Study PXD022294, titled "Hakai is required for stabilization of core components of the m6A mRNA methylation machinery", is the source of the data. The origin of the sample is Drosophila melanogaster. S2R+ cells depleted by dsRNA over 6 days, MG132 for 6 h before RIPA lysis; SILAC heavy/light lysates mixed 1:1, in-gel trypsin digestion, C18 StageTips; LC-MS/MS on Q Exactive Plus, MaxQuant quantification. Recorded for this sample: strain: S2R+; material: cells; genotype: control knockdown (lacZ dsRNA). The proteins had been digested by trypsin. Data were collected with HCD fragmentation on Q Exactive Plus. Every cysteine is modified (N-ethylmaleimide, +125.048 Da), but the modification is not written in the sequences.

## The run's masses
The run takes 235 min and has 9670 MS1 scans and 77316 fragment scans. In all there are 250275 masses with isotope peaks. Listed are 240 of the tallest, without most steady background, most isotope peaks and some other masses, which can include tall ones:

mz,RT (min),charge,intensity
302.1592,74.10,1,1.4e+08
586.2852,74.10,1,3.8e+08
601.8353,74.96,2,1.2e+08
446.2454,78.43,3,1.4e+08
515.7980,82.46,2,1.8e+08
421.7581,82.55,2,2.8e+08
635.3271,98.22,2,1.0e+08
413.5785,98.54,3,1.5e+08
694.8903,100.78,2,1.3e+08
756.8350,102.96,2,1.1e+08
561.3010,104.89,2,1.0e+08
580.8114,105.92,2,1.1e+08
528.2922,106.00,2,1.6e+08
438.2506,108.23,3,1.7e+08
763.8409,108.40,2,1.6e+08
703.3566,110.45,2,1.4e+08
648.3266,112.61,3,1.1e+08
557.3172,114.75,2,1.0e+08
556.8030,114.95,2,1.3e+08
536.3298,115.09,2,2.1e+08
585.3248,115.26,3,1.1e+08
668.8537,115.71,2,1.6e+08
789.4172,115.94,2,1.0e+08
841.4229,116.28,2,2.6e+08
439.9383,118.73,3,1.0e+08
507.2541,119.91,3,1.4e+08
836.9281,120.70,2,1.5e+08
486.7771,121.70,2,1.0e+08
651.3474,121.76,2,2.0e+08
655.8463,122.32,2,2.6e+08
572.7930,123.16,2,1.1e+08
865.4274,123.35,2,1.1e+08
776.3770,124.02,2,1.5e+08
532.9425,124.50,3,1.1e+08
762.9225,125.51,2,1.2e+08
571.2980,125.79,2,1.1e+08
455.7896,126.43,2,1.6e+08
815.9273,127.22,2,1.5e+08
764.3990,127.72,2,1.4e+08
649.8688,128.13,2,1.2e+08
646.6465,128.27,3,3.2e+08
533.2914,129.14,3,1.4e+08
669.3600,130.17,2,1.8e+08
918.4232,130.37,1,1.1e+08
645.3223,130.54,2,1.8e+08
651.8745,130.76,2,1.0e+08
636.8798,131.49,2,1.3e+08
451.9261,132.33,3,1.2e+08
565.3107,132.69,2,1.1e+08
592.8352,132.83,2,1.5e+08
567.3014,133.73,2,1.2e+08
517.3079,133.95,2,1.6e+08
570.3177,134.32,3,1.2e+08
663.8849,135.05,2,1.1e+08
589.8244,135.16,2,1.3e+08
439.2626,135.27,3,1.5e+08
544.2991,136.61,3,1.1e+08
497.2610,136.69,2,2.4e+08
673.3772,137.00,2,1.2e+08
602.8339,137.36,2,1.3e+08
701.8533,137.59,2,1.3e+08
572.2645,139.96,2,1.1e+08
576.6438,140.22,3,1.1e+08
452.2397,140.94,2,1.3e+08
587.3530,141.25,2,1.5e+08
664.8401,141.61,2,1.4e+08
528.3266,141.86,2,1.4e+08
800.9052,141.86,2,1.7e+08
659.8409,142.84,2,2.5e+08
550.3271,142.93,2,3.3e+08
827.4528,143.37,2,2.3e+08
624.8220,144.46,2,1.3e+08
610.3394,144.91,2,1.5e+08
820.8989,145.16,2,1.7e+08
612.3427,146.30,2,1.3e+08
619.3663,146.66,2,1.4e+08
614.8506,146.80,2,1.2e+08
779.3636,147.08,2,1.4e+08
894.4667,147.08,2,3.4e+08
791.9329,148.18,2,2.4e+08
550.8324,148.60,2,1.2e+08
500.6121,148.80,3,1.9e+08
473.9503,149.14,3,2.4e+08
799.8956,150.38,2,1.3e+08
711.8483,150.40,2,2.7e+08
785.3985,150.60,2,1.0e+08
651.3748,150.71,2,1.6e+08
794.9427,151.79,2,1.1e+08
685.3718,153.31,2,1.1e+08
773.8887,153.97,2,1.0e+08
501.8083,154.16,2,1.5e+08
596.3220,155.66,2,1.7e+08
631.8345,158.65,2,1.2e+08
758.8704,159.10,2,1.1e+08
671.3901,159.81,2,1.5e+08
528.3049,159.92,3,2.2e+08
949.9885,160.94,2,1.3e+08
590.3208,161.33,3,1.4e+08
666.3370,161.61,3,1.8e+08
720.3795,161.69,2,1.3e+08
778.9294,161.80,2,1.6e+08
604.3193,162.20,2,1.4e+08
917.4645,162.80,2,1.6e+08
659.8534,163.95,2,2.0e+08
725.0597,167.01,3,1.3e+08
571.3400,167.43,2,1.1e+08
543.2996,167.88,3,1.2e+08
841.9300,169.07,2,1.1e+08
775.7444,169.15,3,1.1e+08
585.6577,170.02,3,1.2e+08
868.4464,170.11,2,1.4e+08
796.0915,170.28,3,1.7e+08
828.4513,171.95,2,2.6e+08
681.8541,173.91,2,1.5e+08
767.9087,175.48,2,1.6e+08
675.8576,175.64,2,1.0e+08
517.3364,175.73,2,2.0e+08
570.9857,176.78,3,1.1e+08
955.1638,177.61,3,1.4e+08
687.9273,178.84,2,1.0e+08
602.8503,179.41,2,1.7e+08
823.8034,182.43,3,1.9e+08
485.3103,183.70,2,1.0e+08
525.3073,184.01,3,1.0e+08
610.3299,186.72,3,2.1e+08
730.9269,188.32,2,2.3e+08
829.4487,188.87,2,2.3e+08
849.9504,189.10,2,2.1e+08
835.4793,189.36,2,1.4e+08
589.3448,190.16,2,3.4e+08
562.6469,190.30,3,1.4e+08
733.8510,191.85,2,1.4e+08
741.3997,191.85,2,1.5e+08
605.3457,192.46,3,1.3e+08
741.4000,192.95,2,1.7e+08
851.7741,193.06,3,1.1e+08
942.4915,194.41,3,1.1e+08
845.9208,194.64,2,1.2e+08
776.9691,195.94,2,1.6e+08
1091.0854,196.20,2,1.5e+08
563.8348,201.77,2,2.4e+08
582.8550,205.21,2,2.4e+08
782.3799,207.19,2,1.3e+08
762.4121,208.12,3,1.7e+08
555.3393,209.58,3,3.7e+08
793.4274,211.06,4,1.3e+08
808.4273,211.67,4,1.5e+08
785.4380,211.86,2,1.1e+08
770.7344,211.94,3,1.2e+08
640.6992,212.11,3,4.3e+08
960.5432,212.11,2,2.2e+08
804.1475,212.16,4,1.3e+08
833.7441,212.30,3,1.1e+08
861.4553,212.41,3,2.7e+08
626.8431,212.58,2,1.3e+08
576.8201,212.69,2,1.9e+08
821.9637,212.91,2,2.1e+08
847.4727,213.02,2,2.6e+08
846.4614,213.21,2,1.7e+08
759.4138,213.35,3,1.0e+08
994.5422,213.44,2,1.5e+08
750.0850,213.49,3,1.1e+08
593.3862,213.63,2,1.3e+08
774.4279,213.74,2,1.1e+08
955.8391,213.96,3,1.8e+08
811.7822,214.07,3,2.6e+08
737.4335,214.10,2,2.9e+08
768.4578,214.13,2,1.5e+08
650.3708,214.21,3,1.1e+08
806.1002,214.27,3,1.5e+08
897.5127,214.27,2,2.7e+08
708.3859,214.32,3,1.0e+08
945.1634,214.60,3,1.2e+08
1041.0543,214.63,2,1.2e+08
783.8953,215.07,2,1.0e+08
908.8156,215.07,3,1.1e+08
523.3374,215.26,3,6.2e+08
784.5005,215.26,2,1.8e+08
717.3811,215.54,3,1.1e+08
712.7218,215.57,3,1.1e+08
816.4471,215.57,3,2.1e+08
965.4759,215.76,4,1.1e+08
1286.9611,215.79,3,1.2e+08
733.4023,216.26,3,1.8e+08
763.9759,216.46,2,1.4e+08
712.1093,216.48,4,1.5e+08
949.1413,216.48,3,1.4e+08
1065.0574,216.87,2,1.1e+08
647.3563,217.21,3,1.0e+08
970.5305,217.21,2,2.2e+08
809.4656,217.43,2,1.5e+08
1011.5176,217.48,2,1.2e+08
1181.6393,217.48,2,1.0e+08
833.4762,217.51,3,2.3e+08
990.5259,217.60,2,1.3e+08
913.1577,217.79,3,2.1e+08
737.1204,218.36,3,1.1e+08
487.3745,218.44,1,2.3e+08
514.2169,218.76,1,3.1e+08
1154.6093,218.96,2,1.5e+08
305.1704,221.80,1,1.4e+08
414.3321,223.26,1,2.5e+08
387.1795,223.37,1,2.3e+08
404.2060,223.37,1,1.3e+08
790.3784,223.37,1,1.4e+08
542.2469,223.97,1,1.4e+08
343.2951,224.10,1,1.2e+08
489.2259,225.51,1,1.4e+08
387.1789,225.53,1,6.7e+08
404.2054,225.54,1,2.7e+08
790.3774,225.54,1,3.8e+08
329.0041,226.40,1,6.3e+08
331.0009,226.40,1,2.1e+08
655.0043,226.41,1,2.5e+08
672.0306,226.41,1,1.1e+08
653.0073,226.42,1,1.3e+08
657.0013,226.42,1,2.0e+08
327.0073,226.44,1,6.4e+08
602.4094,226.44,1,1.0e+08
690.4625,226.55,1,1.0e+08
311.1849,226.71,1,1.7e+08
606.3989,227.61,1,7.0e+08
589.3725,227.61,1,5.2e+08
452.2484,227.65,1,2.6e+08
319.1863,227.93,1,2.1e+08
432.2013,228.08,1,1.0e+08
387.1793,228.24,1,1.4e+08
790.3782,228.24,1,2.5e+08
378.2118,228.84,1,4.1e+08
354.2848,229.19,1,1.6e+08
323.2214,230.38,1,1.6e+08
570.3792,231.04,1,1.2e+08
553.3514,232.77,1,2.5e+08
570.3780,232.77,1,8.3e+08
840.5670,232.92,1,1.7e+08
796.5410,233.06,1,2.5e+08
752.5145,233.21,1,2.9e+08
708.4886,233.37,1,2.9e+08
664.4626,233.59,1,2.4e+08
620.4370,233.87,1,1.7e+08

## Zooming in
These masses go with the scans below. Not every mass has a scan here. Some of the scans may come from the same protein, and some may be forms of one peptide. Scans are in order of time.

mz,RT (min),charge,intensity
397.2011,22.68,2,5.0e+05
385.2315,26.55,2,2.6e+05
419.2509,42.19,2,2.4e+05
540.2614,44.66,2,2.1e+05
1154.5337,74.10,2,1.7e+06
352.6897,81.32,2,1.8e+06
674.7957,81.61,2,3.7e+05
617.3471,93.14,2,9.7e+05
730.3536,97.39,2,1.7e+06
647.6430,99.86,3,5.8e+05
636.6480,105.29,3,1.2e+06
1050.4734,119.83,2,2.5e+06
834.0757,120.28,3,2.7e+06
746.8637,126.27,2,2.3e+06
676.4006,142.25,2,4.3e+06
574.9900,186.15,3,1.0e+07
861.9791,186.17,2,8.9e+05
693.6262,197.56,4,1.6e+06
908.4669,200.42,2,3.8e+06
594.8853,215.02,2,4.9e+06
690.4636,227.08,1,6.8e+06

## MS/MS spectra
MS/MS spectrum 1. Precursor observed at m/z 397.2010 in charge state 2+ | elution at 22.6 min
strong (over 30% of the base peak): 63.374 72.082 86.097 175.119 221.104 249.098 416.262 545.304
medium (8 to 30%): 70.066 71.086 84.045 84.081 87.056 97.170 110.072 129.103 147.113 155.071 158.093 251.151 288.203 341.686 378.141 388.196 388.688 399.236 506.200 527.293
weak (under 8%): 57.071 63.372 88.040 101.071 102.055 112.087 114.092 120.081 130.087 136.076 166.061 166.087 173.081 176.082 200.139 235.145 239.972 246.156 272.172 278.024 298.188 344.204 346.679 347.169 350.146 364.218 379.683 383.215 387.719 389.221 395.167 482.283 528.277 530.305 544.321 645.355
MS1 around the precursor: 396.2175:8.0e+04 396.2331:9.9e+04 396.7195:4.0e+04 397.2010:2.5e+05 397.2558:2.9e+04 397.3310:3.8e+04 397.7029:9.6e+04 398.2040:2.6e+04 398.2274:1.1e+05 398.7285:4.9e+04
Annotation: -
Rank 1: no reliable match

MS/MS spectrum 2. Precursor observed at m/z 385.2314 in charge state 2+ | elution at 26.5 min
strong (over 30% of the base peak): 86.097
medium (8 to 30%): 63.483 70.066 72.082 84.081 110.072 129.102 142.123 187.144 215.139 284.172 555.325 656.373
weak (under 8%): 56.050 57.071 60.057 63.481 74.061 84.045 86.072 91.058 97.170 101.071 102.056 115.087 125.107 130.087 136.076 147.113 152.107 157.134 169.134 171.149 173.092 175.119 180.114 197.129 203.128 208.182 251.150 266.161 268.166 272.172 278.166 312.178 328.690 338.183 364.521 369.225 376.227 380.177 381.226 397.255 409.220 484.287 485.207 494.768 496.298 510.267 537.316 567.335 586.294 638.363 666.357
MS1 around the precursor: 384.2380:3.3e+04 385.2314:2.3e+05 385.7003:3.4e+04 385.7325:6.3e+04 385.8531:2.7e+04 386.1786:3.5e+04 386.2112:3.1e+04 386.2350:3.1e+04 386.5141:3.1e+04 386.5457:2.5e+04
Annotation: imm T at 74.06 | imm K-NH3 at 84.08 | imm L/I at 86.10 | imm H at 110.07 | y1-H2O at 129.10 | y1-NH3 at 130.09 | y1 at 147.11 | int TA at 173.09 | a2 at 187.14 | b2-H2O at 197.13 | b2 at 215.14 | int IH at 251.15 | y2-H2O at 266.16 | b3-H2O at 268.17 | y5++ at 278.17 | y2 at 284.17 | b6++ at 312.18 | y6++ at 328.69 | int SIH at 338.18 | p-H2O++ at 376.23 | y3 at 397.26 | int ASIH at 409.22 | y4 at 484.29 | y5-H2O at 537.32 | y5 at 555.33 | y6-H2O at 638.36 | y6 at 656.37
Rank 1: LTASIHK (confidence 99%)
Source protein: Protein HBS1 (HBS1, Q9W074)

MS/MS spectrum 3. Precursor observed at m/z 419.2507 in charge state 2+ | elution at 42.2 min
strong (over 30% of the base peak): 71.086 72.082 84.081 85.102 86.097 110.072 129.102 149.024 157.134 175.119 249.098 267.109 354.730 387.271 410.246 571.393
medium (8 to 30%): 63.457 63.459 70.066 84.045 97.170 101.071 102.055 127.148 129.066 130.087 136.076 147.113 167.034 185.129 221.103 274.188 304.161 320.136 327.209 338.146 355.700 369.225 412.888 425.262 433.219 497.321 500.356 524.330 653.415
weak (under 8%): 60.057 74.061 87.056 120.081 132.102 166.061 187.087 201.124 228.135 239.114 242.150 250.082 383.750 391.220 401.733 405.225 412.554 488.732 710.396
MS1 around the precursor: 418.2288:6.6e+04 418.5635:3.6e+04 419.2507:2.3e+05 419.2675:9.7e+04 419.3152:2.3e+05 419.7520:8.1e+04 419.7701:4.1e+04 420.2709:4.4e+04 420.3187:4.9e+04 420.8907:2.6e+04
Annotation: imm V at 72.08 | imm E-H2O at 84.05 | imm L/I at 86.10 | a1 at 102.06 | imm H at 110.07 | y1 at 175.12 | a2 at 239.11 | b2-H2O at 249.10 | b2 at 267.11 | y2 at 274.19 | b3-H2O at 320.14 | b3 at 338.15 | y6++ at 354.73 | y3 at 387.27 | p-H2O++ at 410.25 | b4-H2O at 433.22 | y4 at 500.36 | y5 at 571.39
Rank 1: EHAILVR (confidence 99%)
Source protein: Protein HBS1 (HBS1, Q9W074)

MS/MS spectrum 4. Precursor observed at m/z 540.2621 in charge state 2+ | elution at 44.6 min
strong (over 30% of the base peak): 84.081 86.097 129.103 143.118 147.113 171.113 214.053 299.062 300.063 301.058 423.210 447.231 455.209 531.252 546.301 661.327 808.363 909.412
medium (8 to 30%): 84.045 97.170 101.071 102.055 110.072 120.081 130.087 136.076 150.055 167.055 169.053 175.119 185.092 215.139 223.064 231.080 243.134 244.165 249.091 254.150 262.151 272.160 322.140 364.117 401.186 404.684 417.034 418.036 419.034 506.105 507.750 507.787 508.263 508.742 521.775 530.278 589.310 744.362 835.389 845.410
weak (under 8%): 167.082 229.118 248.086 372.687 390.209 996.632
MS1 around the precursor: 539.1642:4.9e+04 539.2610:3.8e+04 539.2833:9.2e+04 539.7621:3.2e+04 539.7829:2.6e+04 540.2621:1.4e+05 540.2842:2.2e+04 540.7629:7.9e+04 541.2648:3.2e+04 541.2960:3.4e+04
Annotation: imm Q-NH3 at 84.05 | imm L/I at 86.10 | imm Q at 101.07 | a2 at 143.12 | b2 at 171.11 | y1 at 175.12 | int IT at 215.14 | int TM(ox)-H2O at 231.08 | a3 at 244.17 | int TM(ox) at 249.09 | b3-H2O at 254.15 | y2 at 262.15 | b3 at 272.16 | int TM(ox)D at 364.12 | y7-CH4SO++ at 372.69 | y3 at 390.21 | b4-H2O at 401.19 | y7++ at 404.68 | y8-CH4SO++ at 423.21 | y4 at 447.23 | y8++ at 455.21 | p-CH4SO++ at 508.26 | p-H2O++ at 531.25 | y5 at 546.30 | y6 at 661.33 | y7-CH4SO at 744.36 | y7 at 808.36 | y8-CH4SO at 845.41 | y8 at 909.41
Rank 1: GITM(ox)DVGQSR (confidence 99%)
Source protein: Protein HBS1 (HBS1, Q9W074)

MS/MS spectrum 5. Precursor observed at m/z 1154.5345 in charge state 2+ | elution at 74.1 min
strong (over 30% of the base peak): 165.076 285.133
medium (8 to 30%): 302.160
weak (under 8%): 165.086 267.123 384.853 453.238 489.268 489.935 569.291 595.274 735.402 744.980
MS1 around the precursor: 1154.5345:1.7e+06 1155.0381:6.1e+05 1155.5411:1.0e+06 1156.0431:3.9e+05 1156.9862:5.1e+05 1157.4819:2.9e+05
Annotation: -
Rank 1: no confident match

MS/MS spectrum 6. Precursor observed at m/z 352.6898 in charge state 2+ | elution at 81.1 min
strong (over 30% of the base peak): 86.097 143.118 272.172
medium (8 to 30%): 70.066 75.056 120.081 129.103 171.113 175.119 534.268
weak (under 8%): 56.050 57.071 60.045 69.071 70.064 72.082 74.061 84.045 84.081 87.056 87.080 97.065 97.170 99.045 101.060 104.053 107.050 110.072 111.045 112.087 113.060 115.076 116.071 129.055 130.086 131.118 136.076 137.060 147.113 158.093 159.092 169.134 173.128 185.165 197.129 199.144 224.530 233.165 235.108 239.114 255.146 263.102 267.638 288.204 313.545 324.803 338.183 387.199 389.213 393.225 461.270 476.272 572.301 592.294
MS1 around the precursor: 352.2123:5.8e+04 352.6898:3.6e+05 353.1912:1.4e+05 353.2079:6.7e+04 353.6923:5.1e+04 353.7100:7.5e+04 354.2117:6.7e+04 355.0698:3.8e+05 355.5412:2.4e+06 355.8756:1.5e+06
Annotation: -
Rank 1: not identified

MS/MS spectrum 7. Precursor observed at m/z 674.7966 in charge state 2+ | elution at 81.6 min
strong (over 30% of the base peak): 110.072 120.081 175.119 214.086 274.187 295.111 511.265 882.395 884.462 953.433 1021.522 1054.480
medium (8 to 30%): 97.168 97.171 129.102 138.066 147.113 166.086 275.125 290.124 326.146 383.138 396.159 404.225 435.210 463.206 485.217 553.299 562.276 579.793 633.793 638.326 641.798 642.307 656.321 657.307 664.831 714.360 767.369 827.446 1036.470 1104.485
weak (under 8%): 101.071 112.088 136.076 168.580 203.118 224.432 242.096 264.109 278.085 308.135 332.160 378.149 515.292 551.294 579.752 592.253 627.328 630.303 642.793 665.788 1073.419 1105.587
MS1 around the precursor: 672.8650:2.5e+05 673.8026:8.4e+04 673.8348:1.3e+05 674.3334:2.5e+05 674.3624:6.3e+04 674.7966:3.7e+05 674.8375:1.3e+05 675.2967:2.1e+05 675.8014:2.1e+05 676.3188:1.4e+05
Annotation: imm Q at 101.07 | imm R-NH3 at 112.09 | imm F at 120.08 | y1 at 175.12 | b2 at 295.11 | b3-CH4SO at 332.16 | b3-H2O at 378.15 | b3 at 396.16 | y3 at 404.23 | y4 at 551.29 | y10-H2O++ at 592.25 | y5 at 638.33 | p-CH4SO++ at 642.79 | p-H2O++ at 665.79 | y6 at 767.37 | y7 at 882.40 | y8 at 953.43 | y9-H2O at 1036.47 | y9 at 1054.48
Rank 1: FM(ox)TADESFTQR (confidence 99%)
Source protein: RE45514p (CG14883, Q6NP94)

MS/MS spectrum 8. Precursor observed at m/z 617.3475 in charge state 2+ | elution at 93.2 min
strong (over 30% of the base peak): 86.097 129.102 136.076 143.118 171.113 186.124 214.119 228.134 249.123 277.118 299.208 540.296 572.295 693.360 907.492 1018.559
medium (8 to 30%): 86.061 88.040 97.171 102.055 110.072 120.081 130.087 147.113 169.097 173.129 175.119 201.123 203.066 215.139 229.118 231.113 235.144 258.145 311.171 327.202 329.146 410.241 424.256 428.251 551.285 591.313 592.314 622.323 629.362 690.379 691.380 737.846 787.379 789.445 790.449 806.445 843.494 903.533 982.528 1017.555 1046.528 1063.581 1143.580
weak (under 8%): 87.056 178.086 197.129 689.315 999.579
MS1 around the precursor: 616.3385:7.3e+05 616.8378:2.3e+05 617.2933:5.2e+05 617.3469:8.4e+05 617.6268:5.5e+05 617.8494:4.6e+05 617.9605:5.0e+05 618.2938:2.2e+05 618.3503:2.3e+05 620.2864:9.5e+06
Annotation: imm L/I at 86.10 | y1-H2O at 129.10 | y1-NH3 at 130.09 | a2 at 143.12 | y1 at 147.11 | b2 at 171.11 | b3 at 228.13 | int GVT at 258.15 | a4 at 299.21 | b4 at 327.20 | b5-H2O at 410.24 | b5 at 428.25 | y5 at 551.29 | y6 at 622.32 | y7-CH4SO at 629.36 | y7 at 693.36 | y8 at 806.45 | y9-CH4SO at 843.49 | y9 at 907.49 | y11-CH4SO at 999.58 | y11 at 1063.58
Rank 1: VAGVTIAAGM(ox)VTK (confidence 99%)
Source protein: Protein HBS1 (HBS1, Q9W074)

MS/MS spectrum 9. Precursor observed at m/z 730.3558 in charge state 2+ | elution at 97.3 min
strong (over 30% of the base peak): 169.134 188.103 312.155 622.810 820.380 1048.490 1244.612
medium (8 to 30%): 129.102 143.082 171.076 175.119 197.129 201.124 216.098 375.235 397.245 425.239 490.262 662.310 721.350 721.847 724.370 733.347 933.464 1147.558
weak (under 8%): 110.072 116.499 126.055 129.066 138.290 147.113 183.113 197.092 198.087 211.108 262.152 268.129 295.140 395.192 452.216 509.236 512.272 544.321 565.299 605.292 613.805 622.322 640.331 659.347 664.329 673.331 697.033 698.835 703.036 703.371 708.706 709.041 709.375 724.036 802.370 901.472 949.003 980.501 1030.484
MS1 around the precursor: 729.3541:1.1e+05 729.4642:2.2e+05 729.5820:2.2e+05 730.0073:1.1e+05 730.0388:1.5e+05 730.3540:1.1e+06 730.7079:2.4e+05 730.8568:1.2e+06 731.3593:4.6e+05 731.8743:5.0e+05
Annotation: int AG at 129.07 | int PV-CO at 169.13 | y1 at 175.12 | int IS-H2O at 183.11 | a2 at 188.10 | int PV at 197.13 | b2-H2O at 198.09 | int IS at 201.12 | b2 at 216.10 | y2 at 262.15 | b3-H2O at 295.14 | int PVD at 312.16 | y3 at 375.24 | b4-NH3 at 395.19 | int PVDI at 425.24 | y4 at 490.26 | b5-H2O at 509.24 | int PVDIS at 512.27 | y5 at 605.29 | y12-H2O++ at 613.81 | b6-H2O at 622.32 | y12++ at 622.81 | b6 at 640.33 | y6 at 662.31 | y13-H2O++ at 664.33 | y13++ at 673.33 | p-H2O++ at 721.35 | p-NH3++ at 721.85 | y7 at 733.35 | y8-H2O at 802.37 | y8 at 820.38 | y9 at 933.46 | y10-H2O at 1030.48 | y10 at 1048.49 | y11 at 1147.56 | y12 at 1244.61
Rank 1: NTPVDISAGDDISR (confidence 99%)
Source protein: Protein HBS1 (HBS1, Q9W074)

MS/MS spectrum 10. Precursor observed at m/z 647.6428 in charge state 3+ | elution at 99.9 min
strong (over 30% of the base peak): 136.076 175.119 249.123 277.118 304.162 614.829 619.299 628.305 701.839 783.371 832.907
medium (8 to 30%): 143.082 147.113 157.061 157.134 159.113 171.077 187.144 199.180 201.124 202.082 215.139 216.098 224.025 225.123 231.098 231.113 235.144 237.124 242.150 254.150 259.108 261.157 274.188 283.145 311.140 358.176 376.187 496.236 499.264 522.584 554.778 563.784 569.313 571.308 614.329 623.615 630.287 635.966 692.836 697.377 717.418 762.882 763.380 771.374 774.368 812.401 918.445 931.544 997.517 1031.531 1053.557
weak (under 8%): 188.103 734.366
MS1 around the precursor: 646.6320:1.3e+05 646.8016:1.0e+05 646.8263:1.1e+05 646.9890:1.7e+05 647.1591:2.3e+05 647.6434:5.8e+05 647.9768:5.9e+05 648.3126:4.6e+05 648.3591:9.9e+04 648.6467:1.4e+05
Annotation: imm Y at 136.08 | y1 at 175.12 | a2 at 249.12 | b2-H2O at 259.11 | y2 at 274.19 | b2 at 277.12 | int YF-CO at 283.15 | int YF at 311.14 | b3-H2O at 358.18 | b3 at 376.19 | y9++ at 499.26 | y13+++ at 522.58 | y10-H2O++ at 554.78 | y10++ at 563.78 | y5 at 569.31 | y11-H2O++ at 619.30 | y11++ at 628.31 | y12-H2O++ at 692.84 | y6 at 697.38 | y12++ at 701.84 | y13-H2O++ at 774.37 | y13++ at 783.37 | y7 at 812.40 | y14++ at 832.91 | y9 at 997.52
Rank 1: EFVYFEEGKDQGTHVR (confidence 99%)
Source protein: FI19443p1 (lqf, Q9VS85)

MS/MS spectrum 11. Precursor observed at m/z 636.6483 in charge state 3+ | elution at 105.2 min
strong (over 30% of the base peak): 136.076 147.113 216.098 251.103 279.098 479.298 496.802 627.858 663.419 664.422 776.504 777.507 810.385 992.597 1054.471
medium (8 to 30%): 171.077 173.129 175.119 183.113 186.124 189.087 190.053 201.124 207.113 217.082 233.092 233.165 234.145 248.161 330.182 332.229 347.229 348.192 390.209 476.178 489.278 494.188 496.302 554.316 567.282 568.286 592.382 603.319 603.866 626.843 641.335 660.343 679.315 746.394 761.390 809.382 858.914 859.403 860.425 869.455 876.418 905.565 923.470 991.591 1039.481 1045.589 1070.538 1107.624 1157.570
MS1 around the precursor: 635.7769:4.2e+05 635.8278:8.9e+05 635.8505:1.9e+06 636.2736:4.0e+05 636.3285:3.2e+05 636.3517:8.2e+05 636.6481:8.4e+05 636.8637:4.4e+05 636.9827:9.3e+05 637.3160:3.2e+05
Annotation: imm Y at 136.08 | b2-H2O at 171.08 | y1 at 175.12 | b2 at 189.09 | y3 at 390.21 | y4 at 489.28 | y5 at 603.32 | y6 at 660.34 | y7 at 761.39 | y15++ at 860.43 | b8 at 869.46 | y8 at 876.42 | y9 at 1039.48
Rank 1: STLM(ox)GHLLYDTGNVSQR (confidence 99%)
Source protein: Protein HBS1 (HBS1, Q9W074)
Likely interfering peptide: YDSQIAIFGKK [z=2] - y1 at 147.11 | b2 at 279.10 | y3 at 332.23 | y4 at 479.30 | b4 at 494.19 | y5 at 592.38 | y6 at 663.42 | y7 at 776.50 | y9 at 991.59

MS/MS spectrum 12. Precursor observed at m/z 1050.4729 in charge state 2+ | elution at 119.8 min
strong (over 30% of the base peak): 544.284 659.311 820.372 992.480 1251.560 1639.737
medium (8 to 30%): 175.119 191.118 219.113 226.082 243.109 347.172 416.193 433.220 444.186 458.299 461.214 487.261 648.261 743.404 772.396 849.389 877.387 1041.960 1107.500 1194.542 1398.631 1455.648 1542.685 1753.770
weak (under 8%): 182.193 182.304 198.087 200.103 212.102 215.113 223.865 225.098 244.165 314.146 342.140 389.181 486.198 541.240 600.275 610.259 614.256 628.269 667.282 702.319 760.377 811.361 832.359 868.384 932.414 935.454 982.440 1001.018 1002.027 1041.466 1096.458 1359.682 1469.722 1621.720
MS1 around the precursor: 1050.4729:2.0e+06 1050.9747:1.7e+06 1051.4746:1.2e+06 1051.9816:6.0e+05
Annotation: y1 at 175.12 | a2 at 191.12 | int AQ at 200.10 | int NP at 212.10 | int QN-CO at 215.11 | b2 at 219.11 | int QN at 243.11 | int AQN at 314.15 | b3 at 347.17 | int PSGF at 389.18 | a4 at 433.22 | b4-NH3 at 444.19 | b4 at 461.21 | y4 at 487.26 | b5-NH3 at 541.24 | y5 at 544.28 | b6-NH3 at 628.27 | y6 at 659.31 | b7 at 702.32 | y7 at 772.40 | y16-H2O++ at 811.36 | y16++ at 820.37 | b8-NH3 at 832.36 | b8 at 849.39 | y17-H2O++ at 868.38 | y17++ at 877.39 | y18-H2O++ at 932.41 | y8 at 935.45 | y9 at 992.48 | p-H2O++ at 1041.47 | p-NH3++ at 1041.96 | y10 at 1107.50 | y11 at 1194.54 | y12 at 1251.56 | y13 at 1398.63 | y14 at 1455.65 | y15 at 1542.69 | y16-H2O at 1621.72 | y16 at 1639.74 | y17 at 1753.77
Rank 1: FAQNPSGFGSDGYIDGPSQR (confidence 99%)
Source protein: FI19443p1 (lqf, Q9VS85)

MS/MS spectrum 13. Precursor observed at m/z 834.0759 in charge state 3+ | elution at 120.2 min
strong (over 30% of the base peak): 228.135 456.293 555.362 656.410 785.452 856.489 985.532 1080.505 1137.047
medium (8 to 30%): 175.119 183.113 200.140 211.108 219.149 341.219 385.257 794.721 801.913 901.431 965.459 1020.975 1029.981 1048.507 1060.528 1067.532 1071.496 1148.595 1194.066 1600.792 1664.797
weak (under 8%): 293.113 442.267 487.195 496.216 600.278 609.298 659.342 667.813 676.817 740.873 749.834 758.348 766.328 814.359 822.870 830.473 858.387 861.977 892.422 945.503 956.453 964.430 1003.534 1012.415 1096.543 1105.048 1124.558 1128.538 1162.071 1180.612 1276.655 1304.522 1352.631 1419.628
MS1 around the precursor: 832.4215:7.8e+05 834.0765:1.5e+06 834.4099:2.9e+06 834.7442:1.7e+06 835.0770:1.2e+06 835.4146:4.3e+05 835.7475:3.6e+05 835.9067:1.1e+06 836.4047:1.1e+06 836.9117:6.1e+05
Annotation: y1 at 175.12 | a2 at 200.14 | b2-NH3 at 211.11 | b2 at 228.14 | int YE at 293.11 | b3 at 341.22 | y3 at 385.26 | b4 at 442.27 | y4 at 456.29 | int TEQH at 496.22 | y5 at 555.36 | y6 at 656.41 | b12-H2O++ at 667.81 | b12++ at 676.82 | b13-NH3++ at 749.83 | b13++ at 758.35 | y7 at 785.45 | b14-NH3++ at 814.36 | b14++ at 822.87 | y8 at 856.49 | b15++ at 858.39 | y16-H2O++ at 892.42 | y16++ at 901.43 | y17-H2O++ at 956.45 | b17-H2O++ at 964.43 | y17++ at 965.46 | y9 at 985.53 | y18-H2O++ at 1020.98 | y18++ at 1029.98 | y19-H2O++ at 1071.50 | b9 at 1080.51 | y20-CH4SO++ at 1105.05 | y20-NH3++ at 1128.54 | y20++ at 1137.05 | y10 at 1148.60 | y21-CH4SO++ at 1162.07 | y21++ at 1194.07 | y11 at 1276.66 | b12 at 1352.63 | y15-CH4SO at 1600.79 | y15 at 1664.80
Rank 1: LNITEQHPM(ox)GSQYEAETVAPLR (confidence 99%)
Source protein: RE45514p (CG14883, Q6NP94)

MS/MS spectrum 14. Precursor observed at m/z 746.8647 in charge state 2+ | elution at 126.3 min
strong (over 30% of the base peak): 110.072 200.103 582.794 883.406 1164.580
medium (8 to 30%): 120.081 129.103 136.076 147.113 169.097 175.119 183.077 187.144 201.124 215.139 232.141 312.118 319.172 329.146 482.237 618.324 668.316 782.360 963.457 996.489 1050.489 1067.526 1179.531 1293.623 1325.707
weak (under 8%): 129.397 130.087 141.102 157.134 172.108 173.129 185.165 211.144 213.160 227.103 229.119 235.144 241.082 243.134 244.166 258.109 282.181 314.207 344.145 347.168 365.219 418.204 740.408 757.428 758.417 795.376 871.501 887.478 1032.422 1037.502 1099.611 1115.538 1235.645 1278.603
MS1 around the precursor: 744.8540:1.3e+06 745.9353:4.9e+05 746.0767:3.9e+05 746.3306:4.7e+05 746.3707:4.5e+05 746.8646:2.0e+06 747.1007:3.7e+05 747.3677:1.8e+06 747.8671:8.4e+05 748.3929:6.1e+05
Annotation: imm Y at 136.08 | int PA-CO at 141.10 | int PA at 169.10 | a2 at 172.11 | y1 at 175.12 | b2-NH3 at 183.08 | int LT-CO at 187.14 | b2 at 200.10 | int LT at 215.14 | int EP at 227.10 | y2 at 232.14 | int QE at 258.11 | int PAL at 282.18 | b3-NH3 at 312.12 | y3 at 319.17 | b3 at 329.15 | y4 at 482.24 | y10++ at 582.79 | y5 at 668.32 | y6 at 782.36 | y7 at 883.41 | y8 at 996.49 | y9 at 1067.53 | y10 at 1164.58 | y11 at 1293.62
Rank 1: AQEPALTNWYSGR (confidence 99%)
Source protein: Protein HBS1 (HBS1, Q9W074)

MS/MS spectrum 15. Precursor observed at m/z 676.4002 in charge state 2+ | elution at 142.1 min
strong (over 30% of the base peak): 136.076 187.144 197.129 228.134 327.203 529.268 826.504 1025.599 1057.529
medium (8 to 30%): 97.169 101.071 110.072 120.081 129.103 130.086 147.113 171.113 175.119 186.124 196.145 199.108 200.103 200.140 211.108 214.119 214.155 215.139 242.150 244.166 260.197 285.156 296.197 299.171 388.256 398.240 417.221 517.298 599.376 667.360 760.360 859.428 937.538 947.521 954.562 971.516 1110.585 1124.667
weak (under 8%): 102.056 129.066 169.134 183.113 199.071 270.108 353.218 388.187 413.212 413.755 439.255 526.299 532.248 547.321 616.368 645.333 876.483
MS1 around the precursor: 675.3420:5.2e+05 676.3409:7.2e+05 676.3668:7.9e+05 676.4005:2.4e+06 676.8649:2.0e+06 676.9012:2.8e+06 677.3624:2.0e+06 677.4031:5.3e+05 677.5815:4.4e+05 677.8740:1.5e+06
Annotation: imm Q at 101.07 | imm E at 102.06 | y1-H2O at 129.10 | y1-NH3 at 130.09 | y1 at 147.11 | a2 at 200.14 | b2-NH3 at 211.11 | b2 at 228.13 | int NVA at 285.16 | int VAQ at 299.17 | b3 at 327.20 | y3 at 388.26 | b4 at 398.24 | int NVAQ at 413.21 | y7++ at 413.76 | int PLVE at 439.26 | y4 at 517.30 | b5 at 526.30 | y5 at 616.37 | y7 at 826.50 | y8-NH3 at 937.54 | b9-NH3 at 947.52 | y8 at 954.56 | y9 at 1025.60 | y10 at 1124.67
Rank 1: INVAQPLVELQK (confidence 98%)
Source protein: RE45514p (CG14883, Q6NP94)

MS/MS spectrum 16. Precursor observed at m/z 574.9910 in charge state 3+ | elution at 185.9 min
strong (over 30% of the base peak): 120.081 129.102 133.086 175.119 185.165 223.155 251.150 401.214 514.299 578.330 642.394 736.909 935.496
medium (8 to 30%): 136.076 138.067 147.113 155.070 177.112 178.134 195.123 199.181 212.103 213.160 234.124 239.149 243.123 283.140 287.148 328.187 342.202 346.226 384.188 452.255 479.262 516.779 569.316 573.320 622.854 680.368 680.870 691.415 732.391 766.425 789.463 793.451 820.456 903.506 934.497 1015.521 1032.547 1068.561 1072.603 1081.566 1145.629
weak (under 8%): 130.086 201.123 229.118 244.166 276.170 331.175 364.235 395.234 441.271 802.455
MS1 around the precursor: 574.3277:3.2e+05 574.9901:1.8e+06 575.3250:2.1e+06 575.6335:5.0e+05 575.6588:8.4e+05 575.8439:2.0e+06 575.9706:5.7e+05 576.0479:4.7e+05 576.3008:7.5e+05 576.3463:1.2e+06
Annotation: imm F at 120.08 | y1 at 175.12 | int VI-CO at 185.17 | int LD-CO at 201.12 | int VI at 213.16 | a2 at 223.16 | int LD at 229.12 | b2 at 251.15 | int FK at 276.17 | int LDV at 328.19 | int LLD at 342.20 | b3-H2O at 346.23 | b3 at 364.24 | y3-NH3 at 384.19 | y6++ at 395.23 | y3 at 401.21 | int LLDV at 441.27 | y7++ at 452.26 | b4 at 479.26 | y4 at 514.30 | y8++ at 516.78 | p-NH3+++ at 569.32 | y9++ at 573.32 | b5 at 578.33 | y10++ at 622.85 | y5 at 642.39 | y11++ at 680.37 | y11++ 13C at 680.87 | b6 at 691.42 | y12++ at 736.91 | y6 at 789.46 | y13++ at 793.45 | b7 at 820.46 | y7 at 903.51 | b8 at 934.50 | y8-NH3 at 1015.52 | y8 at 1032.55 | b9 at 1081.57 | y9 at 1145.63
Rank 1: HLLDVIENFKIPER (confidence 99%)
Source protein: Protein HBS1 (HBS1, Q9W074)

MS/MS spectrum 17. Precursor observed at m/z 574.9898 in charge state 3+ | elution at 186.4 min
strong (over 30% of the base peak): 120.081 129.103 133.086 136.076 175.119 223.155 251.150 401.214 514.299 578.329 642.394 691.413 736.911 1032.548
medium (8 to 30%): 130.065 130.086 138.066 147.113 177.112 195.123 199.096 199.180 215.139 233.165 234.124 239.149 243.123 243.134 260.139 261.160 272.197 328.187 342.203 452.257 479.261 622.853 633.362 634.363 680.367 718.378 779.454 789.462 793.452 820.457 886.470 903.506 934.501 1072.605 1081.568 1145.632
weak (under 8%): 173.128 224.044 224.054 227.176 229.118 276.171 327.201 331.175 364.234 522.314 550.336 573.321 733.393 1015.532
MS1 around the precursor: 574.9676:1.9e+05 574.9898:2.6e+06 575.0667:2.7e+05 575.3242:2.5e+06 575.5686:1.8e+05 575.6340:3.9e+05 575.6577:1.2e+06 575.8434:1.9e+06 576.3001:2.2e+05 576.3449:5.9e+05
Same precursor as scan 16 and at about the same time. Recurring here: that scan's y7++, y8, y9, y9++, y10++, y11++, y12++ and y13++.
Annotation: imm F at 120.08 | y1 at 175.12 | int LL-CO at 199.18 | int IE-CO at 215.14 | a2 at 223.16 | int LL at 227.18 | int LD at 229.12 | int IE at 243.13 | b2 at 251.15 | int FK at 276.17 | int LDV at 328.19 | int LLD at 342.20 | b3 at 364.23 | y3 at 401.21 | y7++ at 452.26 | b4 at 479.26 | y4 at 514.30 | a5 at 550.34 | y9++ at 573.32 | b5 at 578.33 | y10++ at 622.85 | y5 at 642.39 | y11++ at 680.37 | b6 at 691.41 | y12++ at 736.91 | y6 at 789.46 | y13++ at 793.45 | b7 at 820.46 | y7-NH3 at 886.47 | y7 at 903.51 | b8 at 934.50 | y8 at 1032.55 | b9 at 1081.57 | y9 at 1145.63
Rank 1: HLLDVIENFKIPER (confidence 99%)
Source protein: Protein HBS1 (HBS1, Q9W074)

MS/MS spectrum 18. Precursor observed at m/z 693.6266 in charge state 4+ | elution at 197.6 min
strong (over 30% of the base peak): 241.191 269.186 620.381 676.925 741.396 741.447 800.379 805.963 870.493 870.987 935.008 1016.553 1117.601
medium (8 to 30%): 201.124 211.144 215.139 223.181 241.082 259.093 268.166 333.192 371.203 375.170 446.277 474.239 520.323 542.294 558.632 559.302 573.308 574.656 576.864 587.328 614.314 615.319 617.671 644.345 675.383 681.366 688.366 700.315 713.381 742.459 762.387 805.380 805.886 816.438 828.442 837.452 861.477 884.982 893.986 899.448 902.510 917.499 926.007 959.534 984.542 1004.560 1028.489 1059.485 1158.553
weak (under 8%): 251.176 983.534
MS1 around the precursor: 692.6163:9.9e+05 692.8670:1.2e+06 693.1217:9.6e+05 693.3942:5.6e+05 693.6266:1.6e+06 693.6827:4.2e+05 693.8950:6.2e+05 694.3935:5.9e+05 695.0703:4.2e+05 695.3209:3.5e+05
Annotation: y6++ at 371.20 | y2 at 375.17 | y3 at 474.24 | b15+++ at 558.63 | y4 at 573.31 | a6 at 587.33 | b6 at 615.32 | y5 at 644.35 | y6 at 741.40 | b7 at 762.39 | b15-H2O++ at 828.44 | b15++ at 837.45 | b16-H2O++ at 884.98 | b16++ at 893.99 | y17++ at 1004.56
Rank 1: VPITM(ox)GFPVLLHHQSLIEPAVVCK picked at isotope +2 (confidence 90%)
Source protein: Protein HBS1 (HBS1, Q9W074)

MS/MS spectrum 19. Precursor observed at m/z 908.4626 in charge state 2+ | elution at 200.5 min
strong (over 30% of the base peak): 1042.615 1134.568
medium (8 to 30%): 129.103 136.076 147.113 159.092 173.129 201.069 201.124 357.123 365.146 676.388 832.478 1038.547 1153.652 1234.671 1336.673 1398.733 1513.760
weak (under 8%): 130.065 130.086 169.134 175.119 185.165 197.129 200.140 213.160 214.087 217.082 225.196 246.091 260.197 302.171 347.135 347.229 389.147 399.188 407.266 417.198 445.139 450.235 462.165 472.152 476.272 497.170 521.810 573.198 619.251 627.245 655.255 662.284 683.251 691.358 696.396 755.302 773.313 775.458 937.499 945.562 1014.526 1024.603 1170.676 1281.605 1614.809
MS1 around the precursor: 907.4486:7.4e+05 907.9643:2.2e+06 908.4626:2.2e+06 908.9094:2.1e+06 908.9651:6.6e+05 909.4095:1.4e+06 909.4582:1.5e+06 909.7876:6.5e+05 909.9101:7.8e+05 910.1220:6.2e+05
Annotation: -
Rank 1: no reliable match
Seems to contain ions of: SLTDCQPLGVSLESLK [z=2] - y1 at 147.11 | b2 at 201.12 | y2 at 260.20 | b3 at 302.17 | y3 at 347.23 | b4 at 417.20 | y4 at 476.27 | y6 at 676.39 | b6 at 773.31 | y7 at 775.46 | y8 at 832.48 | y9 at 945.56 | y10 at 1042.62 | y11 at 1170.68 | y12 at 1398.73 | y13 at 1513.76 | y14 at 1614.81

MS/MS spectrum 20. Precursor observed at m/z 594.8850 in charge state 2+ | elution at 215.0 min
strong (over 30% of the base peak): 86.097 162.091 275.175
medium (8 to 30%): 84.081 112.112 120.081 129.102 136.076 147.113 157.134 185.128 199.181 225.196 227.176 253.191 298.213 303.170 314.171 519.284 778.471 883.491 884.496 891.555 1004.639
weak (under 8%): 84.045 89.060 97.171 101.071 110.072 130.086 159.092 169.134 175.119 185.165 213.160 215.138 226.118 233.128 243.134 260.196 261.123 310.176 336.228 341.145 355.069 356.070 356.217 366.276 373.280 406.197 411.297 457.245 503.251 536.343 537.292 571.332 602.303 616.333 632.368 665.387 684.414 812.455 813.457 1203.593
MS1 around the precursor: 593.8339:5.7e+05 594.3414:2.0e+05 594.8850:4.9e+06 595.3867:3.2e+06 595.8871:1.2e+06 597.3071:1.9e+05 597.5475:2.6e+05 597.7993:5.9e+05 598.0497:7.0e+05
Annotation: imm E-H2O at 84.05 | imm K-NH3 at 84.08 | imm L/I at 86.10 | y1-H2O at 129.10 | y1-NH3 at 130.09 | imm Y at 136.08 | y1 at 147.11 | a2 at 157.13 | b2 at 185.13 | int LI-CO at 199.18 | int LE-CO at 215.14 | int LI at 227.18 | int LE at 243.13 | y2 at 260.20 | b3 at 298.21 | int LLE at 356.22 | y3 at 373.28 | int LEY at 406.20 | b4 at 411.30 | int LLEY at 519.28 | y4 at 536.34 | y5 at 665.39 | y6 at 778.47 | y7 at 891.56 | y8 at 1004.64
Rank 1: ALILLEYLIK (confidence 99%)
Source protein: FI19443p1 (lqf, Q9VS85)

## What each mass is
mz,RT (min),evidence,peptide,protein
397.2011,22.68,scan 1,no label,-
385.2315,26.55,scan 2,LTASIHK,HBS1
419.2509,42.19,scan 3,EHAILVR,HBS1
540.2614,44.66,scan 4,GITM(ox)DVGQSR,HBS1
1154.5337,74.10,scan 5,no label,-
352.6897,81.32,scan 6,no label,-
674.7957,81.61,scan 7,FM(ox)TADESFTQR,RE45514p (Q6NP94)
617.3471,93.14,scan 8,VAGVTIAAGM(ox)VTK,HBS1
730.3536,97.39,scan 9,NTPVDISAGDDISR,HBS1
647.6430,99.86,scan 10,EFVYFEEGKDQGTHVR,lqf
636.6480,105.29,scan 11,STLM(ox)GHLLYDTGNVSQR,HBS1
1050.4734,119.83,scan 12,FAQNPSGFGSDGYIDGPSQR,lqf
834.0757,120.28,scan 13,LNITEQHPM(ox)GSQYEAETVAPLR,RE45514p (Q6NP94)
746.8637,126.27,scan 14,AQEPALTNWYSGR,HBS1
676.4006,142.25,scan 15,INVAQPLVELQK,RE45514p (Q6NP94)
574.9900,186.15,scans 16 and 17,HLLDVIENFKIPER,HBS1
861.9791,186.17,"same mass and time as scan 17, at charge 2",HLLDVIENFKIPER,HBS1
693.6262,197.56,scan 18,VPITM(ox)GFPVLLHHQSLIEPAVVCK picked at isotope +2,HBS1
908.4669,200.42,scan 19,no label,-
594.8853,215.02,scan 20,ALILLEYLIK,lqf
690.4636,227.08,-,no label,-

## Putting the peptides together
- Scans 2, 3, 4, 8, 9, 11, 14, 16, 17 and 18: 9 peptides of Protein HBS1 (HBS1, Q9W074). These scans cover residues 203-216, 261-277, 310-319, 375-381, 443-469, 579-609 and 656-668 of its 670 residues.
- Scans 7, 13 and 15: 3 peptides of RE45514p (CG14883, Q6NP94). These scans cover residues 132-165 and 198-208 of its 330 residues.
- Scans 10, 12 and 20: 3 peptides of FI19443p1 (lqf, Q9VS85). These scans cover residues 86-95, 117-132 and 162-181 of its 831 residues.